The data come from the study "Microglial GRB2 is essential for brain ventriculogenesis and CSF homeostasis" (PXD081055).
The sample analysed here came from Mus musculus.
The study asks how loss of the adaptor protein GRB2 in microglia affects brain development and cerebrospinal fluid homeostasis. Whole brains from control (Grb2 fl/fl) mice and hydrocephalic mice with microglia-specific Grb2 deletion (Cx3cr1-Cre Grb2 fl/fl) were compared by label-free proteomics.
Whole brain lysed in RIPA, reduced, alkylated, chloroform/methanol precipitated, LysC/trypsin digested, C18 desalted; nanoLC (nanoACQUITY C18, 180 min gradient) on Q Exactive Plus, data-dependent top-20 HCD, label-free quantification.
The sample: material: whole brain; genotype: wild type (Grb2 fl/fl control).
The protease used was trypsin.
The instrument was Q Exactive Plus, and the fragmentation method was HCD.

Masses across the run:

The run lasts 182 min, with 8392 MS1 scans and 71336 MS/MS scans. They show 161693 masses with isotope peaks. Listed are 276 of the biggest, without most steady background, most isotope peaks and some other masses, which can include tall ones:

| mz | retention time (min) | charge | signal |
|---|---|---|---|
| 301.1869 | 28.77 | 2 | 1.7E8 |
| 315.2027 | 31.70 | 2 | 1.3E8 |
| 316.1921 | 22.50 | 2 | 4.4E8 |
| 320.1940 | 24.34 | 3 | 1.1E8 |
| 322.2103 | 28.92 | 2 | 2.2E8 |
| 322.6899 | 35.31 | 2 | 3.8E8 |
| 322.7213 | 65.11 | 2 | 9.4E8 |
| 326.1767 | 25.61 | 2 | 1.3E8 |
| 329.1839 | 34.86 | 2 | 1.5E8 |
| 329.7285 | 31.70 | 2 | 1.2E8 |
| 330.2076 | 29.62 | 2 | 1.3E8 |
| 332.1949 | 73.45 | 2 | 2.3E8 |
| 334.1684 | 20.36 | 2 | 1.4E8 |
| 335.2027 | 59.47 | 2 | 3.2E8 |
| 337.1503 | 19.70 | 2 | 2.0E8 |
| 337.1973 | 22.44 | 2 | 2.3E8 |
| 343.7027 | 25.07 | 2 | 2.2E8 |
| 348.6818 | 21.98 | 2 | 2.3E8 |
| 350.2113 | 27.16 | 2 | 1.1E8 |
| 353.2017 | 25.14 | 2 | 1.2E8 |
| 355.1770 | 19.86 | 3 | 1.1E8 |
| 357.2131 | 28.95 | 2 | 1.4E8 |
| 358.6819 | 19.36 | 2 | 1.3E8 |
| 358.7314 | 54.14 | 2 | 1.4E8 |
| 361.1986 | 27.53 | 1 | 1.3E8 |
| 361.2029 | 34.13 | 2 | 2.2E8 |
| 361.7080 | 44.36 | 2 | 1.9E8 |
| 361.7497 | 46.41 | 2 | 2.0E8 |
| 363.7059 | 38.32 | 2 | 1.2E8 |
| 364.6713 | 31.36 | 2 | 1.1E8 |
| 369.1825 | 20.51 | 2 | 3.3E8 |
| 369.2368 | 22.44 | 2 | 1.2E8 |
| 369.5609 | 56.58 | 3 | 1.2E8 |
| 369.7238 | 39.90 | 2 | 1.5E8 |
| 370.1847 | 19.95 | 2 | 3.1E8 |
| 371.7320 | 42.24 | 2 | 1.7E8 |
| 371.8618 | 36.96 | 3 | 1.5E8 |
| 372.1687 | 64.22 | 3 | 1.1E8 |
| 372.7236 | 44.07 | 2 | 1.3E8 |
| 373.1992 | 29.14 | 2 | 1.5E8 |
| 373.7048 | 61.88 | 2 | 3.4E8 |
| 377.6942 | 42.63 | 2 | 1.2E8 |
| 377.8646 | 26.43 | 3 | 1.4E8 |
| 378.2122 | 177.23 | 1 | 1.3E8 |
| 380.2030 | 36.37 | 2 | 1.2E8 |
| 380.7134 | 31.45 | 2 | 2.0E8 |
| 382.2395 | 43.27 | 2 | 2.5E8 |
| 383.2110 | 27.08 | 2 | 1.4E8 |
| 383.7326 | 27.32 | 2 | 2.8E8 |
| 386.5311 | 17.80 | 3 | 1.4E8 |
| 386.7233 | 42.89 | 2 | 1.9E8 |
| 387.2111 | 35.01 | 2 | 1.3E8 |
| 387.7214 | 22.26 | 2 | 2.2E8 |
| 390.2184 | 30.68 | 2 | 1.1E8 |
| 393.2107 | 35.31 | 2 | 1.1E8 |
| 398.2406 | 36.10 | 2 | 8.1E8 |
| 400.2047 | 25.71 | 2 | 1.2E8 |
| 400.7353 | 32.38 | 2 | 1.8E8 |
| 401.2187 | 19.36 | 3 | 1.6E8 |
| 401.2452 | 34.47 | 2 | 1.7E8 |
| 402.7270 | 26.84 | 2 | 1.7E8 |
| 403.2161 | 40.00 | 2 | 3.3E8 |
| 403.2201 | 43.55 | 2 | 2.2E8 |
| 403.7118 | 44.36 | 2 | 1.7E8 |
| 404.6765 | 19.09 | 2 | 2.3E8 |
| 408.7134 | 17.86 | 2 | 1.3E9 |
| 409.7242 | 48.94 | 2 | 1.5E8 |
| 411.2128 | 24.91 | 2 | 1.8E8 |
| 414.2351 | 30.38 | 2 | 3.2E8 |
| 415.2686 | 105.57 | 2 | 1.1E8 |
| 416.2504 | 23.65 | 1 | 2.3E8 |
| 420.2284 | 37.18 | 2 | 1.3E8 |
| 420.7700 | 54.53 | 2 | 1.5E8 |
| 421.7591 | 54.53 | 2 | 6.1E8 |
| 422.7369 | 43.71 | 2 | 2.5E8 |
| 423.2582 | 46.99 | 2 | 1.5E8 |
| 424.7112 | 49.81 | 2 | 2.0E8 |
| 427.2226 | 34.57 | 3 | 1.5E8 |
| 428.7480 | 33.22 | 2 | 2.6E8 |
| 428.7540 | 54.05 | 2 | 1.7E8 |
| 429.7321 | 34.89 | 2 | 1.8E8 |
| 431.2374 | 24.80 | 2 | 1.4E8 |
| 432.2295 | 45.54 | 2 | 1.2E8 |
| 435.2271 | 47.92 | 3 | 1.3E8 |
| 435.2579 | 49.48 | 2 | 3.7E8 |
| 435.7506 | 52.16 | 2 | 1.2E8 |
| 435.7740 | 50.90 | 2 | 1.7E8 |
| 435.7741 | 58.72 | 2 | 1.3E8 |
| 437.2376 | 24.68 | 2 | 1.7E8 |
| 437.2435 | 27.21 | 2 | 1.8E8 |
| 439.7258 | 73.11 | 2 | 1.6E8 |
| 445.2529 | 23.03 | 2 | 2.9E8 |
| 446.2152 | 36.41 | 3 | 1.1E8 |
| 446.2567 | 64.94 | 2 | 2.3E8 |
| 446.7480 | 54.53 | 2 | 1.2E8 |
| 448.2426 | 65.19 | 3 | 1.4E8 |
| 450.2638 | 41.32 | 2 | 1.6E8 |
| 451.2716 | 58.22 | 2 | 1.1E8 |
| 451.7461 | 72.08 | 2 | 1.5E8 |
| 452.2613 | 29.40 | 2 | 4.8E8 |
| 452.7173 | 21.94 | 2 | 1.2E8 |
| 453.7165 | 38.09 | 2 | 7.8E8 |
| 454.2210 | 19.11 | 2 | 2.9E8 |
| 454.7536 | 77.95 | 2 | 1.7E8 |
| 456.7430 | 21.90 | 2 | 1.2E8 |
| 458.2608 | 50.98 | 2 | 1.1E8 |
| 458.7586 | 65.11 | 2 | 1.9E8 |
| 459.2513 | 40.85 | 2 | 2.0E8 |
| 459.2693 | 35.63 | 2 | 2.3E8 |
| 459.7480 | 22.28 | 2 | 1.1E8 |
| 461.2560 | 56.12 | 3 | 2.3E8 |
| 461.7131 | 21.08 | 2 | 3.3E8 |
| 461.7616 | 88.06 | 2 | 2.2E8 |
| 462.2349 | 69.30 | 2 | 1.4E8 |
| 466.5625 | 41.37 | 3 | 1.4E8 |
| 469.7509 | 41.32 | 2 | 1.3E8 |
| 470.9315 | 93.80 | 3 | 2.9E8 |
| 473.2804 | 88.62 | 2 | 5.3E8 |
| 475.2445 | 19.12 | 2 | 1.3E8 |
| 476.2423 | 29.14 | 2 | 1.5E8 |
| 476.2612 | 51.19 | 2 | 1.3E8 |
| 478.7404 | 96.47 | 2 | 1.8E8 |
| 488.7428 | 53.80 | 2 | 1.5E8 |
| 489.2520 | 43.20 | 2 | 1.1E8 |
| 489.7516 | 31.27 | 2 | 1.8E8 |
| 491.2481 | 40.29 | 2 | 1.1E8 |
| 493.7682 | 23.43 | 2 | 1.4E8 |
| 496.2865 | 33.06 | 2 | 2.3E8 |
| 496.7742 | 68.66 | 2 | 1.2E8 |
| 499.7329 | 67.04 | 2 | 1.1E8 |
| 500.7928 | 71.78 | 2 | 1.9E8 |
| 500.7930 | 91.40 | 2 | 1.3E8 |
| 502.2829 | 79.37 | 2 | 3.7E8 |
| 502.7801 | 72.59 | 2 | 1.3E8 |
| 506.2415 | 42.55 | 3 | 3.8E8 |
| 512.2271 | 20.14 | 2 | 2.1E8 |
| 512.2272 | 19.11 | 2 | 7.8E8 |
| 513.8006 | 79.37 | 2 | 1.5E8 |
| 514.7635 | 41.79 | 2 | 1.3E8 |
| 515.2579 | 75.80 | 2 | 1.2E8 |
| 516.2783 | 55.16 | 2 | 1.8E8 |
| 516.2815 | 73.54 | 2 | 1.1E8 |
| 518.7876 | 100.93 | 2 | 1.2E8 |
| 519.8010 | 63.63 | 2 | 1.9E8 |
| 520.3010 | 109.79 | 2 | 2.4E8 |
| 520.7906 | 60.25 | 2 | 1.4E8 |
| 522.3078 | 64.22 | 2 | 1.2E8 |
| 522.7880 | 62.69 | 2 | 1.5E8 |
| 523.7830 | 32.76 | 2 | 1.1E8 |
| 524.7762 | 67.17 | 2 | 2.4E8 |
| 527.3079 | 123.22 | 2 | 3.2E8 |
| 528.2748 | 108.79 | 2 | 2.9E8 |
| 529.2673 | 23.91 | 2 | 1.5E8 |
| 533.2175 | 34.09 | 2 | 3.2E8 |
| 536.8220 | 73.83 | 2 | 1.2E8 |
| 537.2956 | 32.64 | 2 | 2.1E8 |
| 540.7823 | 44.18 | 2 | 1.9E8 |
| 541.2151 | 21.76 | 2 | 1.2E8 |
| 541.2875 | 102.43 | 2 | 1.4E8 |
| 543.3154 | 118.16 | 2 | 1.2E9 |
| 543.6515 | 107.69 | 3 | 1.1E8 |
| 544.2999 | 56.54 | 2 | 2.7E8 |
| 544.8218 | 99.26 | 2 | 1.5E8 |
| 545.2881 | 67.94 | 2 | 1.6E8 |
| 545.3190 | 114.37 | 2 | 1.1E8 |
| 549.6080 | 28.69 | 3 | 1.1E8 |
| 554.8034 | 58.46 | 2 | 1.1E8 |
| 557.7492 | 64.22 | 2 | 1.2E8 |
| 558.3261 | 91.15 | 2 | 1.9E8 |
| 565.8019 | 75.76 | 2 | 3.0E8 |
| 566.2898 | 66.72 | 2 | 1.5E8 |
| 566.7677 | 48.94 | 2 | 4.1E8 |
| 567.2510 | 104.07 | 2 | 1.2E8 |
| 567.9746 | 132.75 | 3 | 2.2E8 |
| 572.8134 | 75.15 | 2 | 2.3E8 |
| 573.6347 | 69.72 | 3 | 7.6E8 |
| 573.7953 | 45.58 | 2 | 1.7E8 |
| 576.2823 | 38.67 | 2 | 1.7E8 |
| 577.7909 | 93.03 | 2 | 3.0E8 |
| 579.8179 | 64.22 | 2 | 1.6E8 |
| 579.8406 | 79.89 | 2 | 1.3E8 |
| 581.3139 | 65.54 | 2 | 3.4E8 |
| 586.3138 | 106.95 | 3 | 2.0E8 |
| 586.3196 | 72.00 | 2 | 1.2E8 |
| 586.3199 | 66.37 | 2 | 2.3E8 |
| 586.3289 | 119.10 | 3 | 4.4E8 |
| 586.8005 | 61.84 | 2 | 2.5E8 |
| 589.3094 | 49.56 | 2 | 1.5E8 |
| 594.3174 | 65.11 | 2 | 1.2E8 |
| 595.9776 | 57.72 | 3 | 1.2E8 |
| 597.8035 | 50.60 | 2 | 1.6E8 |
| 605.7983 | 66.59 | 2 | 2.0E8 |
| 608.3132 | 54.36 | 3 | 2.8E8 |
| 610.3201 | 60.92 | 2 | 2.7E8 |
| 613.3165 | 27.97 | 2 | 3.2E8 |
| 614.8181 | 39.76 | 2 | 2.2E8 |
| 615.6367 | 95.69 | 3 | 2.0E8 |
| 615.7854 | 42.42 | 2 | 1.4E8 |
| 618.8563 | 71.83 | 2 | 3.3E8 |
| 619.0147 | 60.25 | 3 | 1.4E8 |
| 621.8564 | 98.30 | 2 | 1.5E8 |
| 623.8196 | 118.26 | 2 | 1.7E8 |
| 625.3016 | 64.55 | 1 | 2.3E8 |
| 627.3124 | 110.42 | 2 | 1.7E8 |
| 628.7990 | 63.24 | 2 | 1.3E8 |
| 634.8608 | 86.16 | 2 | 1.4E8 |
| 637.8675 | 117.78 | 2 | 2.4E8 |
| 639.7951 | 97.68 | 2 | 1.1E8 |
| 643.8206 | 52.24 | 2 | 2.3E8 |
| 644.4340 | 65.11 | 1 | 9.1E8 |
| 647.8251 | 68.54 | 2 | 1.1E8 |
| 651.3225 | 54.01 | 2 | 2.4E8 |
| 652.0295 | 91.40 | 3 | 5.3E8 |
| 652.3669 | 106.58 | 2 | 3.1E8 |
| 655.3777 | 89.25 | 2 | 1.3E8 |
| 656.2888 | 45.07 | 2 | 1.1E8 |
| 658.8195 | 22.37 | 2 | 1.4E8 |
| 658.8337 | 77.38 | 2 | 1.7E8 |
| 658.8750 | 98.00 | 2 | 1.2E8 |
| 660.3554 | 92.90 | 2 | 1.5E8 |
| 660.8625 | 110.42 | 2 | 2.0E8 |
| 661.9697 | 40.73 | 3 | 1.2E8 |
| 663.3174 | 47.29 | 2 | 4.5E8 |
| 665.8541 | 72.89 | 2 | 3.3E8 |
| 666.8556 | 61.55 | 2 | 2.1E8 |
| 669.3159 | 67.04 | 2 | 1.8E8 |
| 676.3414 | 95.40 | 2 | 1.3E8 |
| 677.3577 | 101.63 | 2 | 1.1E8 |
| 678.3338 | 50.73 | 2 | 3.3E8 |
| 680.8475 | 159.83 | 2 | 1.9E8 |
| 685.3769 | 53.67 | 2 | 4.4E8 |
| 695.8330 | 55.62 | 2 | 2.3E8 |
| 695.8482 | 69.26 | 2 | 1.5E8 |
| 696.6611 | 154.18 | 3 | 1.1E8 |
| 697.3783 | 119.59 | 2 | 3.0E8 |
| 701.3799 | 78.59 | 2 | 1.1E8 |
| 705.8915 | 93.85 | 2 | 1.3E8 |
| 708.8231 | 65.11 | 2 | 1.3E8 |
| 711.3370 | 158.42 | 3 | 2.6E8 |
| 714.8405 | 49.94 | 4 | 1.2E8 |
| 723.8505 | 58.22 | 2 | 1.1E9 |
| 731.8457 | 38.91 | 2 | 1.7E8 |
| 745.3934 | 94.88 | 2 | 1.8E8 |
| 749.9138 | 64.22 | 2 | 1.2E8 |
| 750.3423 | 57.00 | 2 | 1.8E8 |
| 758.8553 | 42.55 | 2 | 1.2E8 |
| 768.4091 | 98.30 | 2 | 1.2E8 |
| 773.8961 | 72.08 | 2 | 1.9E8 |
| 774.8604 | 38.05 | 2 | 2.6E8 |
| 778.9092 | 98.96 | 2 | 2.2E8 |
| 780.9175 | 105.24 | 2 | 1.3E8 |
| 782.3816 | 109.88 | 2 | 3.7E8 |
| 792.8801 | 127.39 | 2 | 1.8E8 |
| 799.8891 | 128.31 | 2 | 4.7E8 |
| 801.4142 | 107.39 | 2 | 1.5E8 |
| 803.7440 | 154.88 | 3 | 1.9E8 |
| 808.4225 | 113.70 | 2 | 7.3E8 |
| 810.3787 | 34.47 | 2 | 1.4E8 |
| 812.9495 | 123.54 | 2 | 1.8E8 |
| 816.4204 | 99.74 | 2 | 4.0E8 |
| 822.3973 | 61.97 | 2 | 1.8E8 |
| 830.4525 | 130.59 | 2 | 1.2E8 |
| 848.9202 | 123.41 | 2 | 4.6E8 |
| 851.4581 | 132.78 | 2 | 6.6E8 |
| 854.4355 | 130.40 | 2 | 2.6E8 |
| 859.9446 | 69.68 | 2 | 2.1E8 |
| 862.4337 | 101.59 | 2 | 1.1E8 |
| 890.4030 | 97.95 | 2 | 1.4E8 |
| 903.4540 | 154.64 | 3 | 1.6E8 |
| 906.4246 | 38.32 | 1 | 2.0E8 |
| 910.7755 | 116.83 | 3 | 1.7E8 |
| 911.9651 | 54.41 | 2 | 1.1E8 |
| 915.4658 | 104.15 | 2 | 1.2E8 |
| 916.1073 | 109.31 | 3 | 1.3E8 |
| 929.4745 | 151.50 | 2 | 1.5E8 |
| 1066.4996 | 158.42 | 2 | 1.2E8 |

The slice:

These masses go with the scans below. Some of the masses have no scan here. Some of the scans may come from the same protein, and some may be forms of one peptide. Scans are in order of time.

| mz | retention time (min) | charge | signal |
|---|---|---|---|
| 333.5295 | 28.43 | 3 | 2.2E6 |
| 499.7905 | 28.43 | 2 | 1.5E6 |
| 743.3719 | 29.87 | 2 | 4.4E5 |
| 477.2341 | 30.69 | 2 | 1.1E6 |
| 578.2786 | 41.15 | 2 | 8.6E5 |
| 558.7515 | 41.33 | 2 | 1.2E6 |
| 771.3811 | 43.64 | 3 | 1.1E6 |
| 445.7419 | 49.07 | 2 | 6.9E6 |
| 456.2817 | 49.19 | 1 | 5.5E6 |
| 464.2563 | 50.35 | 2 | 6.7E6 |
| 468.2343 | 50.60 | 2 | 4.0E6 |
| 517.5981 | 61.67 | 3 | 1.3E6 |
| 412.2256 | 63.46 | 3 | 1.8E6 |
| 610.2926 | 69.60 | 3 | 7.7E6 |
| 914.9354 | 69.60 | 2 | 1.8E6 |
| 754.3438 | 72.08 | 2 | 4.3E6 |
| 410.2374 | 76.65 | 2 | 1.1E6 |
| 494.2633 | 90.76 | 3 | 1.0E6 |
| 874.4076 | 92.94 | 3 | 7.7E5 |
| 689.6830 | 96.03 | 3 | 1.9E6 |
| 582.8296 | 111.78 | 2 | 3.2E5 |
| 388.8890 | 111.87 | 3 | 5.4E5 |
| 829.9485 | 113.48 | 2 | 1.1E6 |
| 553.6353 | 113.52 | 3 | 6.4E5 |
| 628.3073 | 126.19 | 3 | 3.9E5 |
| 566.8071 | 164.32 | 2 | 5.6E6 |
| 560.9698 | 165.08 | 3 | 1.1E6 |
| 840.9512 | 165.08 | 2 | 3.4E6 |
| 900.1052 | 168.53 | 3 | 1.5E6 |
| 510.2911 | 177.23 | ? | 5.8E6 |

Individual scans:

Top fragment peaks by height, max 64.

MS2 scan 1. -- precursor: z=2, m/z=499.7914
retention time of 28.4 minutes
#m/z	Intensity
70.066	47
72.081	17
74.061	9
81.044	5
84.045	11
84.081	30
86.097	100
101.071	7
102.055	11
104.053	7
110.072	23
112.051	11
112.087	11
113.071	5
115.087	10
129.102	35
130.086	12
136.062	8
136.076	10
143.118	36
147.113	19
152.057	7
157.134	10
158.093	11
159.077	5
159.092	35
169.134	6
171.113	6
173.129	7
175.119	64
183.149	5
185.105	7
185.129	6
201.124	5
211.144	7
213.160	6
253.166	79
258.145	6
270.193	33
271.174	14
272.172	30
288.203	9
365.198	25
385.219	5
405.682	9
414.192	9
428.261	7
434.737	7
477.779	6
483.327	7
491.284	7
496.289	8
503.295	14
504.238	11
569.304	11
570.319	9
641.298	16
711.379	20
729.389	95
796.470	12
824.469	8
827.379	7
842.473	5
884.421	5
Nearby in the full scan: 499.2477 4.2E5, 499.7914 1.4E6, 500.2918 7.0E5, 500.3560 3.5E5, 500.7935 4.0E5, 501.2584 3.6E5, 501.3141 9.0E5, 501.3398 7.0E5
Best match: LRPETNLR
Posterior probability: 98%
Source protein: Metabotropic glutamate receptor 5 (Grm5, Q3UVX5)
Ions assigned: Imm-P = 70.066; Imm-T = 74.061; Imm-E-H2O = 84.045; Imm-L/I = 86.097; Imm-E = 102.055; Imm-R-NH3 = 112.087; y1-NH3 = 158.093; y1 = 175.119; b2-NH3 = 253.166; b2 = 270.193; y2-NH3 = 271.174; y2 = 288.203; y6++ = 365.198; y3-NH3 = 385.219; y7-NH3++ = 434.737; b4 = 496.289; y4 = 503.295; b6 = 711.379; y6 = 729.389; a7 = 796.470; b7 = 824.469

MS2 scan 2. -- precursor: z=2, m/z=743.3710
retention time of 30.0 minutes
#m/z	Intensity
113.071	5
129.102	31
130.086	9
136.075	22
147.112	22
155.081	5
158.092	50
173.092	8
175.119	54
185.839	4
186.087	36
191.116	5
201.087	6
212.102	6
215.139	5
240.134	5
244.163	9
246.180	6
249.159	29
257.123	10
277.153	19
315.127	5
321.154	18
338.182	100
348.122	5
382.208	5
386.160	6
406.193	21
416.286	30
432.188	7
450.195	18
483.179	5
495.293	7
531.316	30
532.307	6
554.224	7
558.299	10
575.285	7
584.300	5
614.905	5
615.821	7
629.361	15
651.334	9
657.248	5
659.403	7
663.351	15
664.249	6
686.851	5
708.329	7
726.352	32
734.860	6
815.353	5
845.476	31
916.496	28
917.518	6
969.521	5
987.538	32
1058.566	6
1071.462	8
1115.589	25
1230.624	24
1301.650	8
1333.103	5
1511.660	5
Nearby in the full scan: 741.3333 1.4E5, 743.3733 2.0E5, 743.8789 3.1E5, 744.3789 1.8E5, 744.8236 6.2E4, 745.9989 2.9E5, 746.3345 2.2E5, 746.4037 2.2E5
Best match: no reliable match

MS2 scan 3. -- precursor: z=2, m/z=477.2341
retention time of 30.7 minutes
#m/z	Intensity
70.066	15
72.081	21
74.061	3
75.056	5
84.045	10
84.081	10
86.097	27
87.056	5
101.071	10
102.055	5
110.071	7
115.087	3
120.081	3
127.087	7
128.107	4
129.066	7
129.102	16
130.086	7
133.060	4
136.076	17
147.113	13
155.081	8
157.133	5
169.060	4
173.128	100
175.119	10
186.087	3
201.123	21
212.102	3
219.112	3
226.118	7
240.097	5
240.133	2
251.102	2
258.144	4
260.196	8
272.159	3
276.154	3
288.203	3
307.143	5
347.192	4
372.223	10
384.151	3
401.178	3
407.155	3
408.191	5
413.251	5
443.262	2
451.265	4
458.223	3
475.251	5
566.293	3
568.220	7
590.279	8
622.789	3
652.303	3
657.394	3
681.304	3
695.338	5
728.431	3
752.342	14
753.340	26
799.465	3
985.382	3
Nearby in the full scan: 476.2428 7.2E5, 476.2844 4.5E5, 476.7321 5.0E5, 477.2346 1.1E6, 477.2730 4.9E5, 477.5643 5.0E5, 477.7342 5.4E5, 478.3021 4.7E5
Best match: SLYDQAEK
Posterior probability: 99%
Source protein: 26S proteasome non-ATPase regulatory subunit 3 (Psmd3, P14685)
Ions assigned: Imm-E-H2O = 84.045; Imm-K-NH3 = 84.081; Imm-L/I = 86.097; Imm-Q = 101.071; Imm-E = 102.055; y1-H2O = 129.102; y1-NH3 = 130.086; Imm-Y = 136.076; y1 = 147.113; a2 = 173.128; b2 = 201.123; y2-H2O = 258.144; y2 = 276.154; y3 = 347.192; internal YDQ = 407.155; y4-NH3 = 458.223; y4 = 475.251; y5 = 590.279; y6 = 753.340

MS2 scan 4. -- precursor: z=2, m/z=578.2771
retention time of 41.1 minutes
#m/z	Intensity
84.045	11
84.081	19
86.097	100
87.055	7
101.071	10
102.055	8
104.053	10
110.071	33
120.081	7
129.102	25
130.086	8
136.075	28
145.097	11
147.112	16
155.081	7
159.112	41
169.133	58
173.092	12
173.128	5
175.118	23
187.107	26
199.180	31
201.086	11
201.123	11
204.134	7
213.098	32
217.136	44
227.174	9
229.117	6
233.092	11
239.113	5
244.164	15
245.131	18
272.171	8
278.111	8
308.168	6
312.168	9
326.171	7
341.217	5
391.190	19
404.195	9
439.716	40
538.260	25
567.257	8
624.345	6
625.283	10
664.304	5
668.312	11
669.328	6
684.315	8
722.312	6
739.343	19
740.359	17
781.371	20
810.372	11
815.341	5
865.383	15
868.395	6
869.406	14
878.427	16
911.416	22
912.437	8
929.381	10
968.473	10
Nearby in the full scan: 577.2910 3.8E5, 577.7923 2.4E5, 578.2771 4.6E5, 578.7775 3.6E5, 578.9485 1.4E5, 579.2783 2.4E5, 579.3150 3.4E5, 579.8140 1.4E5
Best match: LMTANSPEVHG
Posterior probability: 98%
Source protein: Stannin (Snn, P61807)
Ions assigned: Imm-E-H2O = 84.045; Imm-L/I = 86.097; Imm-N = 87.055; Imm-E = 102.055; Imm-M = 104.053; Imm-H = 110.071; y2 = 213.098; a2 = 217.136; b2 = 245.131; y3 = 312.168; internal PEV = 326.171; y5 = 538.260; y6 = 625.283; y7-NH3 = 722.312; y7 = 739.343; y8 = 810.372; y9 = 911.416
Probably mixed in: LINM[+15.9949]TYC[+57.0215]PK (2+), giving y1 = 147.112; b2 = 227.174; y2 = 244.164; b3 = 341.217; y3 = 404.195; y4 = 567.257; y6 = 815.341; y7 = 929.381

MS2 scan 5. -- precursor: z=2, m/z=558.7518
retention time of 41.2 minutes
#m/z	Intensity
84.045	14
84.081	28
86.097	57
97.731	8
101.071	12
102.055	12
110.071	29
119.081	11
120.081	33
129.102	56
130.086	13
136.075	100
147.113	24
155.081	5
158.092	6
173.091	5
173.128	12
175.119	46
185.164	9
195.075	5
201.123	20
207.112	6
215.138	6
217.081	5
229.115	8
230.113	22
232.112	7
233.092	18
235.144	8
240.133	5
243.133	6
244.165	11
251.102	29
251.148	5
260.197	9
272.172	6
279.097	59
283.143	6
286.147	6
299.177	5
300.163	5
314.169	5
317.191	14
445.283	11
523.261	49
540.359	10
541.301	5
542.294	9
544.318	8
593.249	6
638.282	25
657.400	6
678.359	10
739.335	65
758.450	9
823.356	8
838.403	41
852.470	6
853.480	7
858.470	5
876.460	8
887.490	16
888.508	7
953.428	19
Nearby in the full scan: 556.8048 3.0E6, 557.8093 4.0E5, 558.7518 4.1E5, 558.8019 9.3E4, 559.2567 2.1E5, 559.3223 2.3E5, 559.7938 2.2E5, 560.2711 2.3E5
Best match: YDVTDGYQR
Posterior probability: 99%
Source protein: Metabotropic glutamate receptor 5 (Grm5, Q3UVX5)
Ions assigned: Imm-Q-NH3 = 84.045; Imm-Q = 101.071; Imm-Y = 136.075; y1-NH3 = 158.092; internal VT-CO = 173.128; y1 = 175.119; internal VT = 201.123; internal TD = 217.081; a2 = 251.102; b2 = 279.097; y2-NH3 = 286.147; y4 = 523.261; y5 = 638.282; y6 = 739.335; y7 = 838.403; y8 = 953.428

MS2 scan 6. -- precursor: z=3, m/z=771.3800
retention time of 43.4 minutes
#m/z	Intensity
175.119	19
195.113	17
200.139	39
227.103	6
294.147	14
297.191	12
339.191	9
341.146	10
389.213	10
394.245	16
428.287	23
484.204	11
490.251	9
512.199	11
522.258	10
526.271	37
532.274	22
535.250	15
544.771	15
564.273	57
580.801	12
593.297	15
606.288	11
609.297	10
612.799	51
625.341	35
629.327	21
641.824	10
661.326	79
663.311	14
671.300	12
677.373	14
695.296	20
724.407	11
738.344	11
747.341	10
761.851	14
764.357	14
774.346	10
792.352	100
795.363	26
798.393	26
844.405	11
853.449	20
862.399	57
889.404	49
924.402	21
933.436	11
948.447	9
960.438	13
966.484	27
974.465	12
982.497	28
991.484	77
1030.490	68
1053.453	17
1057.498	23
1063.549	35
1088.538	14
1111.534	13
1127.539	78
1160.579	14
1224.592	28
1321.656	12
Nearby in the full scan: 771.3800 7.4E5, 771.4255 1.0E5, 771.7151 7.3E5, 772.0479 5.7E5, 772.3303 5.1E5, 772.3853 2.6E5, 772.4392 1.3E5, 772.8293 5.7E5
Best match: AKPPPGGEQEPPPPAPQDVEM[+15.9949]K
Posterior probability: 99%
Source protein: 26S proteasome non-ATPase regulatory subunit 3 (Psmd3, P14685)
Ions assigned: internal PP = 195.113; b2 = 200.139; internal EP = 227.103; y2 = 294.147; b3 = 297.191; internal PQD = 341.146; b4 = 394.245; internal EQEP = 484.204; y4 = 522.258; y10-CH4SO++ = 532.274; internal PPPGGE = 535.250; b11++ = 544.771; y10++ = 564.273; y11-CH4SO++ = 580.801; b12++ = 593.297; internal PPAPQD = 606.288; y11++ = 612.799; y12-CH4SO++ = 629.327; b13++ = 641.824; y12++ = 661.326; y7-CH4SO = 798.393; y7 = 862.399; y8 = 933.436; y9-CH4SO = 966.484; b10-NH3 = 974.465; b10 = 991.484; y9 = 1030.490; b11 = 1088.538; y10 = 1127.539; y11 = 1224.592; y12 = 1321.656
Probably mixed in: DSDDEEEVVHVDR (2+), giving y1 = 175.119; y3 = 389.213; y4 = 526.271; y5 = 625.341; y6 = 724.407; y7 = 853.449; y8 = 982.497; y9 = 1111.534

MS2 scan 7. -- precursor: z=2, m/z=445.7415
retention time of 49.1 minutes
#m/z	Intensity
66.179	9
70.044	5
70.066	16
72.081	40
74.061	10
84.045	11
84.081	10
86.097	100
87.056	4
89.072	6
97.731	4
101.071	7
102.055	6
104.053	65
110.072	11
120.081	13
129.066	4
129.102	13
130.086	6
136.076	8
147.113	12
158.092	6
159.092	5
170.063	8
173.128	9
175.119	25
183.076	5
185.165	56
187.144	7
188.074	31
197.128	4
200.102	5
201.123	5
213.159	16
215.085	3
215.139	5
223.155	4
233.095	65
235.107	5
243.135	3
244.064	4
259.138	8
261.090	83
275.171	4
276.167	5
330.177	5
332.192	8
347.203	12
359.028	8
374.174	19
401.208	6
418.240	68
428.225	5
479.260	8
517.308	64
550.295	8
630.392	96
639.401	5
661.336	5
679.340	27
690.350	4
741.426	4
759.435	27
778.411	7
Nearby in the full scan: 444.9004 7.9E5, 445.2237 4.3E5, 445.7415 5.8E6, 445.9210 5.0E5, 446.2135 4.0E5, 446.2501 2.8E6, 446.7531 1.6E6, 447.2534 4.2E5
Best match: MELVAATR
Posterior probability: 99%
Source protein: Protein tweety homolog 1 (Ttyh1, Q9D3A9)
Ions assigned: Imm-V = 72.081; Imm-T = 74.061; Imm-E-H2O = 84.045; Imm-L/I = 86.097; Imm-E = 102.055; Imm-M = 104.053; y1-NH3 = 158.092; y1 = 175.119; internal LV-CO = 185.165; internal LV = 213.159; internal EL-CO = 215.139; a2 = 233.095; internal EL = 243.135; y2-NH3 = 259.138; b2 = 261.090; y2 = 276.167; y3-NH3 = 330.177; y3 = 347.203; b3 = 374.174; y4 = 418.240; y5 = 517.308; y6 = 630.392; y7-H2O = 741.426; y7 = 759.435

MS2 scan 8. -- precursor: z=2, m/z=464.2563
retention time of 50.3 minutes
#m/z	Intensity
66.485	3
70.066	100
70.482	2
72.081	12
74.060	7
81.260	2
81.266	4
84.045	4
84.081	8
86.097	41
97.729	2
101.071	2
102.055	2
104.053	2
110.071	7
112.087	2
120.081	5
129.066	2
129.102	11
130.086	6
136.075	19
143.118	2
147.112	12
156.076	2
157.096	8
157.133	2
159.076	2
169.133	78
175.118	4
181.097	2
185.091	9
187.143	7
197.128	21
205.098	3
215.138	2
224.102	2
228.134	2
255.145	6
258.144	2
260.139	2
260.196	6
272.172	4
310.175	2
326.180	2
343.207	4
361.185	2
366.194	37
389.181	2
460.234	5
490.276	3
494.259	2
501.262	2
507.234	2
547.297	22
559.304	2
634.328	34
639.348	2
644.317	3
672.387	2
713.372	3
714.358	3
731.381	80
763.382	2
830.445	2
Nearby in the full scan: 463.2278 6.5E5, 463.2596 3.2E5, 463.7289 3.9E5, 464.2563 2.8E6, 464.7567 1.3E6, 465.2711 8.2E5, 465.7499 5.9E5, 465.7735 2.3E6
Best match: PVPSGFAPR
Posterior probability: 99%
Source protein: Protein tweety homolog 1 (Ttyh1, Q9D3A9)
Ions assigned: Imm-P = 70.066; Imm-V = 72.081; Imm-R-NH3 = 112.087; Imm-F = 120.081; internal PS-CO = 157.096; a2 = 169.133; y1 = 175.118; internal PS = 185.091; b2 = 197.128; internal GF = 205.098; y2-NH3 = 255.145; y2 = 272.172; y3-NH3 = 326.180; y3 = 343.207; y7++ = 366.194; internal PSGF = 389.181; y4 = 490.276; y5 = 547.297; y6 = 634.328; y7-H2O = 713.372; y7-NH3 = 714.358; y7 = 731.381; y8 = 830.445

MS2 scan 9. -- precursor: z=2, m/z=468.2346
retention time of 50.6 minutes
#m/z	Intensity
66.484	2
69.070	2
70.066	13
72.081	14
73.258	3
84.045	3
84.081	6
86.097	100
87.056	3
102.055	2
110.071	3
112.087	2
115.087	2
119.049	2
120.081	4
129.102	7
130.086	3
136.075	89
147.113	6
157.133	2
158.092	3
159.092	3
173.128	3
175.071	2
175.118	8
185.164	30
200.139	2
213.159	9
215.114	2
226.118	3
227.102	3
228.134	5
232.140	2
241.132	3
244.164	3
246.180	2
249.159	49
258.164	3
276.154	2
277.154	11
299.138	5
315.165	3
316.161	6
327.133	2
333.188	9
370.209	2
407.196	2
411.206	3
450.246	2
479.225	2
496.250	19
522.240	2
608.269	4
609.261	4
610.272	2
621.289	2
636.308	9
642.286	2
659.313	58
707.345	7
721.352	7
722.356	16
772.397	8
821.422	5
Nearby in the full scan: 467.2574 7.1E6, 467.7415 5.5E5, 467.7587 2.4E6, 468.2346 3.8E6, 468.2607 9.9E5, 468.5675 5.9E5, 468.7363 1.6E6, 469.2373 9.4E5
Best match: YLYYTGR
Posterior probability: 99%
Source protein: 26S proteasome non-ATPase regulatory subunit 3 (Psmd3, P14685)
Ions assigned: Imm-L/I = 86.097; Imm-R-NH3 = 112.087; Imm-Y = 136.075; y1-NH3 = 158.092; y1 = 175.118; y2-NH3 = 215.114; y2 = 232.140; a2 = 249.159; b2 = 277.154; internal YY-CO = 299.138; y3-NH3 = 316.161; internal YY = 327.133; y3 = 333.188; y4-NH3 = 479.225; y4 = 496.250; y5-NH3 = 642.286; y5 = 659.313; y6 = 772.397

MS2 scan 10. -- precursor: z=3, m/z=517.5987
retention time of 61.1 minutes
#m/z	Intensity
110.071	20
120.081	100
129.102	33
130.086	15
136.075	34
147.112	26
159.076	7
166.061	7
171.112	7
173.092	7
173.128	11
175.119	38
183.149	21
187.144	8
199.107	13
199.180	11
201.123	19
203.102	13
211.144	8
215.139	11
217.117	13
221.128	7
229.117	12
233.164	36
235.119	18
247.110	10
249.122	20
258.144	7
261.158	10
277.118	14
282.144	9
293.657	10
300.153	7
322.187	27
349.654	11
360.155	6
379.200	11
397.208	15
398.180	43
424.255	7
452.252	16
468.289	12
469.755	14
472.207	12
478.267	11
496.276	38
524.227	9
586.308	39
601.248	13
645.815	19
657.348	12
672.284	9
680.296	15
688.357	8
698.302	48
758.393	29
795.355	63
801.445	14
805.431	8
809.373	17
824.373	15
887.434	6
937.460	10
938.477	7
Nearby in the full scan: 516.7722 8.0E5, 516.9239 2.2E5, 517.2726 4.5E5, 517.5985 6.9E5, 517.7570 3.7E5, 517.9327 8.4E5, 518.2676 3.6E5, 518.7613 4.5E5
Best match: FLPPTTVPPEC[+57.0215]HR
Posterior probability: 99%
Source protein: Neurochondrin (Ncdn, Q9Z0E0)
Ions assigned: Imm-H = 110.071; Imm-F = 120.081; y1 = 175.119; a2 = 233.164; b2 = 261.158; internal PTT-H2O = 282.144; internal PTT = 300.153; y5++ = 349.654; internal PPTT = 397.208; y6++ = 398.180; y3 = 472.207; internal PPTTV = 496.276; y4 = 601.248; y11++ = 645.815; y5-H2O = 680.296; y5 = 698.302; y6 = 795.355

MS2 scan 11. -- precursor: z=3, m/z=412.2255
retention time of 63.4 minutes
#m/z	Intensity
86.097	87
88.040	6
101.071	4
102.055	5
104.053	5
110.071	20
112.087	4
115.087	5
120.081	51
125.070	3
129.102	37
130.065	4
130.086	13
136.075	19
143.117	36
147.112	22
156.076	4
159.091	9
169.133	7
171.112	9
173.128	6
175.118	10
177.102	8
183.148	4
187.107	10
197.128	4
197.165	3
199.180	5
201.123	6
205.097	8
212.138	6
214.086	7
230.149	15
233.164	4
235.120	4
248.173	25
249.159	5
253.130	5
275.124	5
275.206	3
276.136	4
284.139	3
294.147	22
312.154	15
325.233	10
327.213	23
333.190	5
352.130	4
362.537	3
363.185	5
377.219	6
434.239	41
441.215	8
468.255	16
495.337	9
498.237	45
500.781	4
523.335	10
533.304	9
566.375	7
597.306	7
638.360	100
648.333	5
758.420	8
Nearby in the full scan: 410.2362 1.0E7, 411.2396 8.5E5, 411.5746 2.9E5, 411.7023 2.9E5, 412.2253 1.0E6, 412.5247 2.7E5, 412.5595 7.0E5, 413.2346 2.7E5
Best match: unknown

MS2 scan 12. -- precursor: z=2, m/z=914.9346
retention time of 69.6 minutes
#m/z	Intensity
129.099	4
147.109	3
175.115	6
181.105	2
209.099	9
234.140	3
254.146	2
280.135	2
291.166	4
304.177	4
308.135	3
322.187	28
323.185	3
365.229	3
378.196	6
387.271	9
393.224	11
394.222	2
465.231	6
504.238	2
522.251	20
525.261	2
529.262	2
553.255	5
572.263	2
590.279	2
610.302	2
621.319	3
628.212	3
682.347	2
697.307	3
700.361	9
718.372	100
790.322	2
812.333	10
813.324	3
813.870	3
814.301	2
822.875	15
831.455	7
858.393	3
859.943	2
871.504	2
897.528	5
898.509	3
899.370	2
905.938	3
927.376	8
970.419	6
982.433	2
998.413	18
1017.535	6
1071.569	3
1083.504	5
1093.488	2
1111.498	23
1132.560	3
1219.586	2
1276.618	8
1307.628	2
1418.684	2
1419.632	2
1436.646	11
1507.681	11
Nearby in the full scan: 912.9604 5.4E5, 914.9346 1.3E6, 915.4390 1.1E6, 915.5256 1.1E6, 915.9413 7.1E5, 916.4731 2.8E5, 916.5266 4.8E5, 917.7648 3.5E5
Best match: LAHAC[+57.0215]GSDWIPVGSSGSK
Posterior probability: 99%
Source protein: Neurochondrin (Ncdn, Q9Z0E0)
Ions assigned: y3 = 291.166; b3-H2O = 304.177; b3 = 322.187; a4 = 365.229; y4 = 378.196; b4 = 393.224; y5 = 465.231; y6-H2O = 504.238; y6 = 522.251; a5 = 525.261; b5 = 553.255; y12++ = 610.302; y7 = 621.319; b7 = 697.307; y8-H2O = 700.361; y8 = 718.372; b8 = 812.333; y16-H2O++ = 813.870; y16++ = 822.875; y9 = 831.455; y17++ = 858.393; prec-H2O++ = 905.938; a9 = 970.419; b9 = 998.413; y10 = 1017.535; a10 = 1083.504; b10-H2O = 1093.488; b10 = 1111.498; y11 = 1132.560; y12 = 1219.586; y13 = 1276.618; b12 = 1307.628; y14 = 1436.646; y15 = 1507.681

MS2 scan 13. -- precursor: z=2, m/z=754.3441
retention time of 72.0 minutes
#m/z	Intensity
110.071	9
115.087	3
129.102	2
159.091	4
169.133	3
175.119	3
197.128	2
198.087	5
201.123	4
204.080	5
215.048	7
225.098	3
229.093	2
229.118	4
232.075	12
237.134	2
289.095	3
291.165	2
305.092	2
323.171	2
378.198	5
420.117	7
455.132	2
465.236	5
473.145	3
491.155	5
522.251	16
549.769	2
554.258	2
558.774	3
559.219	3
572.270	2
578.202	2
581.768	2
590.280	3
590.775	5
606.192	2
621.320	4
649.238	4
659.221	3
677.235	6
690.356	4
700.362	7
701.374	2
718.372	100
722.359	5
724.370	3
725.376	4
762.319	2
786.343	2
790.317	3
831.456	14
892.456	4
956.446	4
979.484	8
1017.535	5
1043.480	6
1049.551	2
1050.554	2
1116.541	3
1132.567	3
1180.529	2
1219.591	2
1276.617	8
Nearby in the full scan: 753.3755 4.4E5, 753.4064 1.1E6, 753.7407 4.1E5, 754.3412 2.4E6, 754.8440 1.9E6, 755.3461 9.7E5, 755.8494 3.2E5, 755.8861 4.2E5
Against scan 12, this peptide measures about 321.18 Da lighter. The peaks in common include scan 12's y6, y7, y8, y9, y10, y11, y12 and y13. Shifted by that mass: scan 12's b5 to 232.075 (b2 here), b8 to 491.155 (b5 here), b9 to 677.235 (b6 here), b10 to 790.317 (b7 here).
Best match: AC[+57.0215]GSDWIPVGSSGSK
Posterior probability: 99%
Source protein: Neurochondrin (Ncdn, Q9Z0E0)
Ions assigned: y1-H2O = 129.102; Imm-W = 159.091; internal PV-CO = 169.133; internal PV = 197.128; a2 = 204.080; b2 = 232.075; b3 = 289.095; y3 = 291.165; internal C[+57.0215]GS = 305.092; y4 = 378.198; internal C[+57.0215]GSD = 420.117; b5-H2O = 473.145; b5 = 491.155; y6 = 522.251; y7 = 621.320; a6 = 649.238; b6-H2O = 659.221; b6 = 677.235; y8-H2O = 700.362; y8 = 718.372; a7 = 762.319; b7 = 790.317; y9 = 831.456; y10 = 1017.535; y11 = 1132.567; y12 = 1219.591; y13 = 1276.617

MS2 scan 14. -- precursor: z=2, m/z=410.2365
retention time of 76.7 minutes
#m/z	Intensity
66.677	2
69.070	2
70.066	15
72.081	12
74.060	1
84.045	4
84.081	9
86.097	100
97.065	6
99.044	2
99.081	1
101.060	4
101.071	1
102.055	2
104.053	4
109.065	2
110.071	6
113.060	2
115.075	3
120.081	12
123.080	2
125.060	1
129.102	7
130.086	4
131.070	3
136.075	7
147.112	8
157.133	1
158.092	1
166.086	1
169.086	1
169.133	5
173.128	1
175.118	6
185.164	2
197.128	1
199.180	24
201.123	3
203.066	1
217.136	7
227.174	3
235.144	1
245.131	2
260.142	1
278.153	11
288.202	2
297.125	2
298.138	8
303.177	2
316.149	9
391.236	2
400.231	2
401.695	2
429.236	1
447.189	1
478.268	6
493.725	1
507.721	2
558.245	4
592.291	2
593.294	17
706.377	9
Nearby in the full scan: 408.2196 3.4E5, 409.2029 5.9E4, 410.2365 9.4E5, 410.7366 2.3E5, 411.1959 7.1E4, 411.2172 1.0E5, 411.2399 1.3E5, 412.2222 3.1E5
Best match: LLDSLMK
Posterior probability: 95%
Source protein: Metabotropic glutamate receptor 5 (Grm5, Q3UVX5)
Ions assigned: Imm-K-NH3 = 84.081; Imm-L/I = 86.097; Imm-M = 104.053; y1-H2O = 129.102; y1-NH3 = 130.086; y1 = 147.112; internal SL-CO = 173.128; a2 = 199.180; internal SL = 201.123; internal DS = 203.066; internal LM-CO = 217.136; b2 = 227.174; internal LM = 245.131; y2-H2O = 260.142; y2 = 278.153; internal LDS-H2O = 298.138; internal LDS = 316.149; y3 = 391.236; b4 = 429.236; internal DSLM = 447.189; y4 = 478.268; y5 = 593.294; y6 = 706.377

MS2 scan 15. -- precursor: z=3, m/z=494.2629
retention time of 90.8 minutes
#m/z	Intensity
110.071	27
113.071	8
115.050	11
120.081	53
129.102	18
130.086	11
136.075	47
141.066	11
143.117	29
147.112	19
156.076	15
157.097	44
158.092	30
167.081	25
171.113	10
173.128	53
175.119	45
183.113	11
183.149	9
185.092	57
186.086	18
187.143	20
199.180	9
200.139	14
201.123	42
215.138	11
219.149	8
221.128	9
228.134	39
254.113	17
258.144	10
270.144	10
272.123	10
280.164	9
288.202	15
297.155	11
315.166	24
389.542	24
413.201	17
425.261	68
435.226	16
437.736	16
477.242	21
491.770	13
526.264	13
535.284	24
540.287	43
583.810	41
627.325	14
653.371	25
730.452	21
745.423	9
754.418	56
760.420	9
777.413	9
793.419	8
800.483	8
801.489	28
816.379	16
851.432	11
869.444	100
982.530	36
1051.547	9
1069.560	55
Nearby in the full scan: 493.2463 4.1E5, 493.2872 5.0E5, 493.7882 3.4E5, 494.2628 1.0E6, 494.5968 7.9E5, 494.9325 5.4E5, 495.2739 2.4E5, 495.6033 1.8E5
Best match: GGLSPSIDTLDHIR
Posterior probability: 99%
Source protein: Serine/threonine-protein phosphatase 2A catalytic subunit alpha isoform (Ppp2ca, P63330) (or a close relative)
Ions assigned: Imm-H = 110.071; b2 = 115.050; internal GL-CO = 143.117; internal SP-CO = 157.097; y1-NH3 = 158.092; internal SP-H2O = 167.081; internal GL = 171.113; internal LS-CO = 173.128; y1 = 175.119; internal LS-H2O = 183.113; internal SP = 185.092; internal TL-CO = 187.143; a3 = 200.139; internal LS = 201.123; internal TL = 215.138; b3 = 228.134; internal SPS-H2O = 254.113; internal GLS = 258.144; internal SPS = 272.123; y2 = 288.202; b4-H2O = 297.155; b4 = 315.166; internal PSID = 413.201; y3 = 425.261; y7++ = 435.226; y8++ = 491.770; y9++ = 535.284; y4 = 540.287; y10++ = 583.810; y11++ = 627.325; y5 = 653.371; y6 = 754.418; y7-H2O = 851.432; y7 = 869.444; y8 = 982.530; y9-H2O = 1051.547; y9 = 1069.560

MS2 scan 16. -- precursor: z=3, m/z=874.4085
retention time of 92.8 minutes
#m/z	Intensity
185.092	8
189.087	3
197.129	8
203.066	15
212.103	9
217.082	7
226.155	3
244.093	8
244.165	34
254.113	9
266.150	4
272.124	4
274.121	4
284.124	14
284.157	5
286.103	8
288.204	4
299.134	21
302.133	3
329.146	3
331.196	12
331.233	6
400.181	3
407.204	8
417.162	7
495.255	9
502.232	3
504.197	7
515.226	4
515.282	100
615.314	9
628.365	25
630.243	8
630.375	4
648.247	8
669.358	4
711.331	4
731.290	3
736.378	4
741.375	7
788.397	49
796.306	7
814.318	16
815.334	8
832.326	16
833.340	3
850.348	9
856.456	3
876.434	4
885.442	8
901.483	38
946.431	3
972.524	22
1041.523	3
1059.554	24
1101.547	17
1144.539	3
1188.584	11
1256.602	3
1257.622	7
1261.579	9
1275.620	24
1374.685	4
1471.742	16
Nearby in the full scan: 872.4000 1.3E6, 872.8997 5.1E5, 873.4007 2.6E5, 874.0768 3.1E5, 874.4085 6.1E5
Best match: DSVDSGSTTPNSPVSESALC[+57.0215]IPSSPK isolated at M+2
Posterior probability: 99%
Source protein: Metabotropic glutamate receptor 5 (Grm5, Q3UVX5)
Ions assigned: internal SP = 185.092; internal ST = 189.087; internal PV = 197.129; b2 = 203.066; internal PN = 212.103; internal SE = 217.082; y2-H2O = 226.155; y2 = 244.165; internal PSS-H2O = 254.113; internal PSS = 272.124; internal LC[+57.0215] = 274.121; b3-H2O = 284.124; internal PNS = 299.134; b3 = 302.133; y3 = 331.196; internal TPNS = 400.181; b4 = 417.162; internal PNSPV = 495.255; b5 = 504.197; y5 = 515.282; y6 = 628.365; b7-H2O = 630.243; b7 = 648.247; b8-H2O = 731.290; y14++ = 736.378; y7 = 788.397; b9-H2O = 832.326; b9 = 850.348; y17-H2O++ = 876.434; y17++ = 885.442; y8 = 901.483; y9 = 972.524; y10-H2O = 1041.523; y10 = 1059.554; y11 = 1188.584; y12-H2O = 1257.622; y12 = 1275.620; y13 = 1374.685; y14 = 1471.742

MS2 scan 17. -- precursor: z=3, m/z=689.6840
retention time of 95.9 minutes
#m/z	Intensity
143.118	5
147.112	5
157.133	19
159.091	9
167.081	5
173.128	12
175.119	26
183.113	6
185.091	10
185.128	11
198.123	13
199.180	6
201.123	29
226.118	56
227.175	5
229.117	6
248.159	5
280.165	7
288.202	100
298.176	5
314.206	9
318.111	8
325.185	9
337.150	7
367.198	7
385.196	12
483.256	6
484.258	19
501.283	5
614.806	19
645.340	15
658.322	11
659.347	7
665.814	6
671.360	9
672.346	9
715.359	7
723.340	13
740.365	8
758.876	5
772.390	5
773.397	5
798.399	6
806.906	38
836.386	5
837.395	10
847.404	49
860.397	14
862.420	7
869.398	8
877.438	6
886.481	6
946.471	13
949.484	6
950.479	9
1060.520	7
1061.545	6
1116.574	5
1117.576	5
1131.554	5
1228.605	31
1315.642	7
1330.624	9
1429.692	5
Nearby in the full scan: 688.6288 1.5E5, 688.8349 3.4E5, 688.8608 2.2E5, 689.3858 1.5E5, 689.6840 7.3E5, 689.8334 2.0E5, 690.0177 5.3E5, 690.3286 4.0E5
Best match: DLPQPSLSPASLHSQGFER isolated at M+1
Posterior probability: 90%
Ions assigned: y1 = 175.119; a2 = 201.123; y3++ = 226.118; b2 = 229.117; a3 = 298.176; y11++ = 614.806; y12++ = 658.322; b13++ = 672.346; y6 = 723.340; y15-NH3++ = 798.399; y15++ = 806.906; y7 = 860.397; y16-NH3++ = 862.420; y9 = 1060.520; y10 = 1131.554; y11 = 1228.605; y12 = 1315.642
Probably mixed in: EMGIVPSWGGTSR (2+), giving b3 = 318.111; y8 = 847.404; y9 = 946.471; y11 = 1116.574

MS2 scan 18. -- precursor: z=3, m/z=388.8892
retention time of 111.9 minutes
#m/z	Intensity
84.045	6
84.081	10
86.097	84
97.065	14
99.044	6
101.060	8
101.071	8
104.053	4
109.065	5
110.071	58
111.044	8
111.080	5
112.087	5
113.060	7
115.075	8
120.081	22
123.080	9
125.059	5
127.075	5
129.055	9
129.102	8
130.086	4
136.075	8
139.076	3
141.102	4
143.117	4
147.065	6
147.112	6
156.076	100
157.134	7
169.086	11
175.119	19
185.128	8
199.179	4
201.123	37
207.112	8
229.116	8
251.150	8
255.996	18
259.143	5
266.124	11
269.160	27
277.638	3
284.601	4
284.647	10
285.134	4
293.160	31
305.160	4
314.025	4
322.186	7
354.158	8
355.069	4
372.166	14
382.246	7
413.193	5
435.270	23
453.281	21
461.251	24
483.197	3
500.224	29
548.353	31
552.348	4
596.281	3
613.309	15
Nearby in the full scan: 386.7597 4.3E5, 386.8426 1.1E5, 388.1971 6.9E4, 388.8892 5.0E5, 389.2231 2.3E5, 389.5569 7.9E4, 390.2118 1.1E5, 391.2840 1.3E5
Best match: SFHQLVALLH
Posterior probability: 99%
Source protein: Protein tweety homolog 1 (Ttyh1, Q9D3A9)
Ions assigned: Imm-Q-NH3 = 84.045; Imm-L/I = 86.097; Imm-Q = 101.071; Imm-H = 110.071; Imm-F = 120.081; y1 = 156.076; internal AL-CO = 157.134; internal AL = 185.128; a2 = 207.112; y2-H2O = 251.150; internal HQ = 266.124; y2 = 269.160; internal FH = 285.134; b3-H2O = 354.158; b3 = 372.166; y3 = 382.246; internal FHQ = 413.193; y4-H2O = 435.270; y4 = 453.281; b4-NH3 = 483.197; b4 = 500.224; y5 = 552.348; b5-NH3 = 596.281; b5 = 613.309

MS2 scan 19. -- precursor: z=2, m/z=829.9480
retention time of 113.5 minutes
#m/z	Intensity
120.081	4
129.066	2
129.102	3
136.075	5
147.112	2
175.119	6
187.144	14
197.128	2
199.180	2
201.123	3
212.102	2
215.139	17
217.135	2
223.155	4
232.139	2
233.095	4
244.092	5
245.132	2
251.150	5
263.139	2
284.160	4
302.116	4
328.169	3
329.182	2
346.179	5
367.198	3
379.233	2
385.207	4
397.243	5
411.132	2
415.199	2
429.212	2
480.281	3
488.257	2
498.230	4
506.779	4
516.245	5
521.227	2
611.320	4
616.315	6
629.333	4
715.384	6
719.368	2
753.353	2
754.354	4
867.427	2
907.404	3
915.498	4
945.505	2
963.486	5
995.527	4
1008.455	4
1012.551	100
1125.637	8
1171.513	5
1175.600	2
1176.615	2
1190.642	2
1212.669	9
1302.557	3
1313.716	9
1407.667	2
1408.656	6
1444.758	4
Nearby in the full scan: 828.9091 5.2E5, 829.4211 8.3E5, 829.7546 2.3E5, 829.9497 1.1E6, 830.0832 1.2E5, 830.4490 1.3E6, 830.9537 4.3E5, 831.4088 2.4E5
Best match: TLMTSLPSLVQQQGR
Posterior probability: 99%
Source protein: Neurochondrin (Ncdn, Q9Z0E0)
Ions assigned: y1 = 175.119; a2 = 187.144; b2-H2O = 197.128; internal SL = 201.123; b2 = 215.139; internal LM-CO = 217.135; y2 = 232.139; internal MT = 233.095; internal LM = 245.132; b3-H2O = 328.169; b3 = 346.179; internal SLPS = 385.207; internal PSLV = 397.243; b4-H2O = 429.212; y4 = 488.257; y9++ = 506.779; b5-H2O = 516.245; y5 = 616.315; b6-H2O = 629.333; y6 = 715.384; y8 = 915.498; y9-NH3 = 995.527; y9 = 1012.551; y10 = 1125.637; y11 = 1212.669; y12 = 1313.716; y13 = 1444.758

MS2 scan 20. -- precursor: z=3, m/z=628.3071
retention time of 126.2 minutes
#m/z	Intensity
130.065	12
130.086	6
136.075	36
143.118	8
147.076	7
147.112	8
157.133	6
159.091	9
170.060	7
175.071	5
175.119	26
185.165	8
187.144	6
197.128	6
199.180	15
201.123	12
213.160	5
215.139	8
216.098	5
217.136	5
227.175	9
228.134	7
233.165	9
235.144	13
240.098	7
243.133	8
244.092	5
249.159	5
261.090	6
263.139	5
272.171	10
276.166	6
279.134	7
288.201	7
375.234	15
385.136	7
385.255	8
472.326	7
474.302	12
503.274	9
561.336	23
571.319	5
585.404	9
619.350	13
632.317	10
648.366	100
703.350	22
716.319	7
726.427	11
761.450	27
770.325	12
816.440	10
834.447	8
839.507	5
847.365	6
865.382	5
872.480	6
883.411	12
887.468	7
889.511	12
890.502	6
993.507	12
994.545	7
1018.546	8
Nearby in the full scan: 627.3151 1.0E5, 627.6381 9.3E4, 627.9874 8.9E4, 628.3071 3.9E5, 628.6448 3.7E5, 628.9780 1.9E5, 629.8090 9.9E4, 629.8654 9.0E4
Best match: SSSSQGSLMEQISSVVTR
Posterior probability: 90%
Source protein: Metabotropic glutamate receptor 5 (Grm5, Q3UVX5)
Ions assigned: a2 = 147.076; b2 = 175.071; y1 = 175.119; b3-H2O = 244.092; y2 = 276.166; y3 = 375.234; y4 = 474.302; y5 = 561.336; y6 = 648.366; b8-H2O = 716.319; y7 = 761.450; b9-H2O = 847.365; y8-NH3 = 872.480; y8 = 889.511; y9 = 1018.546

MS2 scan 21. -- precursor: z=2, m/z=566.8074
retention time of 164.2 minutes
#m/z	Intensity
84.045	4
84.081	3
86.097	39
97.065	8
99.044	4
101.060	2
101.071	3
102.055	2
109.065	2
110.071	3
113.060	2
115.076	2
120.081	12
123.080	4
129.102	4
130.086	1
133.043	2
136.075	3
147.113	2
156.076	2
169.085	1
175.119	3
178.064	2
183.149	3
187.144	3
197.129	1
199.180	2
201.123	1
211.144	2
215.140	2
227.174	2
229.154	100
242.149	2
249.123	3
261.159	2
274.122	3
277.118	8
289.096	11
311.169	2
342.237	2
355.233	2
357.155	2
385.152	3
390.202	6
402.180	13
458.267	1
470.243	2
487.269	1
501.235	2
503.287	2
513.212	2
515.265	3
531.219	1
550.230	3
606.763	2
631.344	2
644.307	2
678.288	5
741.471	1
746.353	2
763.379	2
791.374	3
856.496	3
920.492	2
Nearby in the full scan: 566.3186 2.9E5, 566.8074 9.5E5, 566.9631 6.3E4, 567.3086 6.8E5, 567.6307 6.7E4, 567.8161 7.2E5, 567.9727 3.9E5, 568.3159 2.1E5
Best match: FELC[+57.0215]QLLPL
Posterior probability: 98%
Source protein: Neurochondrin (Ncdn, Q9Z0E0)
Ions assigned: Imm-E-H2O = 84.045; Imm-L/I = 86.097; Imm-Q = 101.071; Imm-E = 102.055; Imm-F = 120.081; Imm-C(cam) = 133.043; internal LL-CO = 199.180; y2-H2O = 211.144; internal LL = 227.174; y2 = 229.154; internal QL = 242.149; a2 = 249.123; internal LC[+57.0215] = 274.122; b2 = 277.118; internal C[+57.0215]Q = 289.096; y3 = 342.237; internal QLL = 355.233; b3 = 390.202; internal LC[+57.0215]Q = 402.180; internal LC[+57.0215]QL = 515.265; internal ELC[+57.0215]Q = 531.219; b4 = 550.230; b5 = 678.288; a6 = 763.379; b6 = 791.374; y7 = 856.496

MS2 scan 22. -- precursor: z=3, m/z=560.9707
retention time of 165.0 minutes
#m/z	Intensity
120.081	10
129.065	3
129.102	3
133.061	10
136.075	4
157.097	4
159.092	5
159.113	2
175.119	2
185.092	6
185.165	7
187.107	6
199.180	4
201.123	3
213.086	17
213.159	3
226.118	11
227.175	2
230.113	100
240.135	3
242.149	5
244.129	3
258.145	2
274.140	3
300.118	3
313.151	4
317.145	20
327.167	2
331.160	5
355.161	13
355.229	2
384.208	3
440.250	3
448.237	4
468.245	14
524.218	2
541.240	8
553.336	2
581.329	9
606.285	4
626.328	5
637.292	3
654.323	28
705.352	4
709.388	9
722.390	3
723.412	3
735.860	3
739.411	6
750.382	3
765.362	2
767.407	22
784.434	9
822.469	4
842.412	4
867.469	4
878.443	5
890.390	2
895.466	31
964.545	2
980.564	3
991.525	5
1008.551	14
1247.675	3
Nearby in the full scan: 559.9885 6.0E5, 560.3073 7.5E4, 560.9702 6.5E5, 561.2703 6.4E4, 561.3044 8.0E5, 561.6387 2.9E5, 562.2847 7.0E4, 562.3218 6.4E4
Best match: WPQELLQLLGSVSPN
Posterior probability: 99%
Source protein: Neurochondrin (Ncdn, Q9Z0E0)
Ions assigned: y1 = 133.061; internal SP-CO = 157.097; Imm-W = 159.092; internal SV-CO = 159.113; internal SP = 185.092; internal SV = 187.107; internal LL-CO = 199.180; y2-NH3 = 213.086; internal PQ = 226.118; internal LL = 227.175; y2 = 230.113; internal LGS-H2O = 240.135; internal LQ = 242.149; internal GSV = 244.129; internal LGS = 258.145; internal SVS = 274.140; y3-NH3 = 300.118; y3 = 317.145; internal GSVS = 331.160; internal PQE = 355.161; internal PQEL = 468.245; b4-NH3 = 524.218; b4 = 541.240; internal PQELL = 581.329; a5 = 626.328; b5-NH3 = 637.292; b5 = 654.323; internal PQELLQ = 709.388; a6 = 739.411; b6-NH3 = 750.382; b6 = 767.407; a7 = 867.469; b7-NH3 = 878.443; b7 = 895.466; b8-NH3 = 991.525; b8 = 1008.551; b11-H2O = 1247.675

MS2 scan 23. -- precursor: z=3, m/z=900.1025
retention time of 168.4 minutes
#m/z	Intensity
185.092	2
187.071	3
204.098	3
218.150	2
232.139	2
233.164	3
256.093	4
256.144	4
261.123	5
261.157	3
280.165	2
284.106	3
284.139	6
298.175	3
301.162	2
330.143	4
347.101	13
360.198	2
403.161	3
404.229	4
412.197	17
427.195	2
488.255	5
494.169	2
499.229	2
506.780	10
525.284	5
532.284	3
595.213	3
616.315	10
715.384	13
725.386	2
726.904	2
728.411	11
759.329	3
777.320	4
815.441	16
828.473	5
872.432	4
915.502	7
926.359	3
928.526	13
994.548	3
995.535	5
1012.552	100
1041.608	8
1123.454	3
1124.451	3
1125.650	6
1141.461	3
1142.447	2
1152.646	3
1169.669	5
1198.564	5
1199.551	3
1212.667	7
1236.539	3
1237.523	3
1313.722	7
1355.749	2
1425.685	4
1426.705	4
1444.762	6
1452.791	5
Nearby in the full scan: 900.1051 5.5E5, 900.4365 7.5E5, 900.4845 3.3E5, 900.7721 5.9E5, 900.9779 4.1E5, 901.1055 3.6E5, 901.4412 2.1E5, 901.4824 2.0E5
Compared with scan 19, the neutral mass is about 1039.40 Da heavier. Recurring here: that scan's y6, y8, y9, y9++, y10, y11, y12 and y13.
Best match: DAC[+57.0215]FTSLMNTLMTSLPSLVQQQGR
Posterior probability: 99%
Source protein: Neurochondrin (Ncdn, Q9Z0E0)
Ions assigned: internal PS = 185.092; b2 = 187.071; y2 = 232.139; internal SLP-H2O = 280.165; internal SLP = 298.175; b3 = 347.101; y3 = 360.198; y4 = 488.255; b4 = 494.169; y9++ = 506.780; b5 = 595.213; y5 = 616.315; y6 = 715.384; b7-H2O = 777.320; y7 = 828.473; y8 = 915.502; b8 = 926.359; y9-H2O = 994.548; y9-NH3 = 995.535; y9 = 1012.552; b10-H2O = 1123.454; b10-NH3 = 1124.451; y10 = 1125.650; b10 = 1141.461; y11 = 1212.667; b11-H2O = 1236.539; b11-NH3 = 1237.523; y12 = 1313.722; y13 = 1444.762

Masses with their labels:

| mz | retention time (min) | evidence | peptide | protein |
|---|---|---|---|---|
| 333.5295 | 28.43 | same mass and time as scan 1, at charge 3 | LRPETNLR | Grm5 |
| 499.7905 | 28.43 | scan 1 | LRPETNLR | Grm5 |
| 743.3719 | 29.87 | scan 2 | unassigned | - |
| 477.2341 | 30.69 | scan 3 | SLYDQAEK | Psmd3 |
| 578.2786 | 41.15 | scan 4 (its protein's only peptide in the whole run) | LMTANSPEVHG | Snn (rests on one peptide) |
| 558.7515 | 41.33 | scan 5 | YDVTDGYQR | Grm5 |
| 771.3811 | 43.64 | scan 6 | AKPPPGGEQEPPPPAPQDVEM[+15.9949]K | Psmd3 |
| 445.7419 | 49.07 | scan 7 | MELVAATR | Ttyh1 |
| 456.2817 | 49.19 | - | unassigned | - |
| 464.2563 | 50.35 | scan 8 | PVPSGFAPR | Ttyh1 |
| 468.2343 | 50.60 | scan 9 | YLYYTGR | Psmd3 |
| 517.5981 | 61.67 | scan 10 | FLPPTTVPPEC[+57.0215]HR | Ncdn |
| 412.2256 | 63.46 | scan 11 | unassigned | - |
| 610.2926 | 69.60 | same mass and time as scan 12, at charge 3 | LAHAC[+57.0215]GSDWIPVGSSGSK | Ncdn |
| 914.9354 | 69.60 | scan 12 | LAHAC[+57.0215]GSDWIPVGSSGSK | Ncdn |
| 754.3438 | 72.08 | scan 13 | AC[+57.0215]GSDWIPVGSSGSK | Ncdn |
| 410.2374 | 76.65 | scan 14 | LLDSLMK | Grm5 |
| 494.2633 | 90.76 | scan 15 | GGLSPSIDTLDHIR | Ppp2ca (or a close relative) |
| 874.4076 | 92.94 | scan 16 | DSVDSGSTTPNSPVSESALC[+57.0215]IPSSPK isolated at M+2 | Grm5 |
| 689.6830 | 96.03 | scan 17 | DLPQPSLSPASLHSQGFER isolated at M+1 | - |
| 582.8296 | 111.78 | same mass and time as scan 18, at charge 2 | SFHQLVALLH | Ttyh1 |
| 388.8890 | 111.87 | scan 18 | SFHQLVALLH | Ttyh1 |
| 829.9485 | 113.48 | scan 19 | TLMTSLPSLVQQQGR | Ncdn |
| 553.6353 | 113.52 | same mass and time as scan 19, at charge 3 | TLMTSLPSLVQQQGR | Ncdn |
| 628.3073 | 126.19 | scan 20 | SSSSQGSLMEQISSVVTR | Grm5 |
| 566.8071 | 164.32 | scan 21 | FELC[+57.0215]QLLPL | Ncdn |
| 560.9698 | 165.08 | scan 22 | WPQELLQLLGSVSPN | Ncdn |
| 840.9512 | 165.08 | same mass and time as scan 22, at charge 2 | WPQELLQLLGSVSPN | Ncdn |
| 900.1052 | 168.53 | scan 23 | DAC[+57.0215]FTSLMNTLMTSLPSLVQQQGR | Ncdn |
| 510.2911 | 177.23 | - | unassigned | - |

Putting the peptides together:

- Scans 1, 5, 14, 16 and 20: 5 peptides of Metabotropic glutamate receptor 5 (Grm5, Q3UVX5). These scans cover residues 310-318, 343-350, 436-442, 1046-1063 and 1162-1187 of its 1203 residues.
- Scans 3, 6 and 9: 3 peptides of 26S proteasome non-ATPase regulatory subunit 3 (Psmd3, P14685). These scans cover residues 15-36, 258-265 and 284-290 of its 530 residues.
- Scans 7, 8 and 18: 3 peptides of Protein tweety homolog 1 (Ttyh1, Q9D3A9). These scans cover residues 28-36, 166-173 and 360-369 of its 450 residues.
- Scans 10, 12, 13, 19, 21, 22 and 23: 7 peptides of Neurochondrin (Ncdn, Q9Z0E0). These scans cover residues 238-259, 288-305, 539-562 and 663-677 of its 729 residues.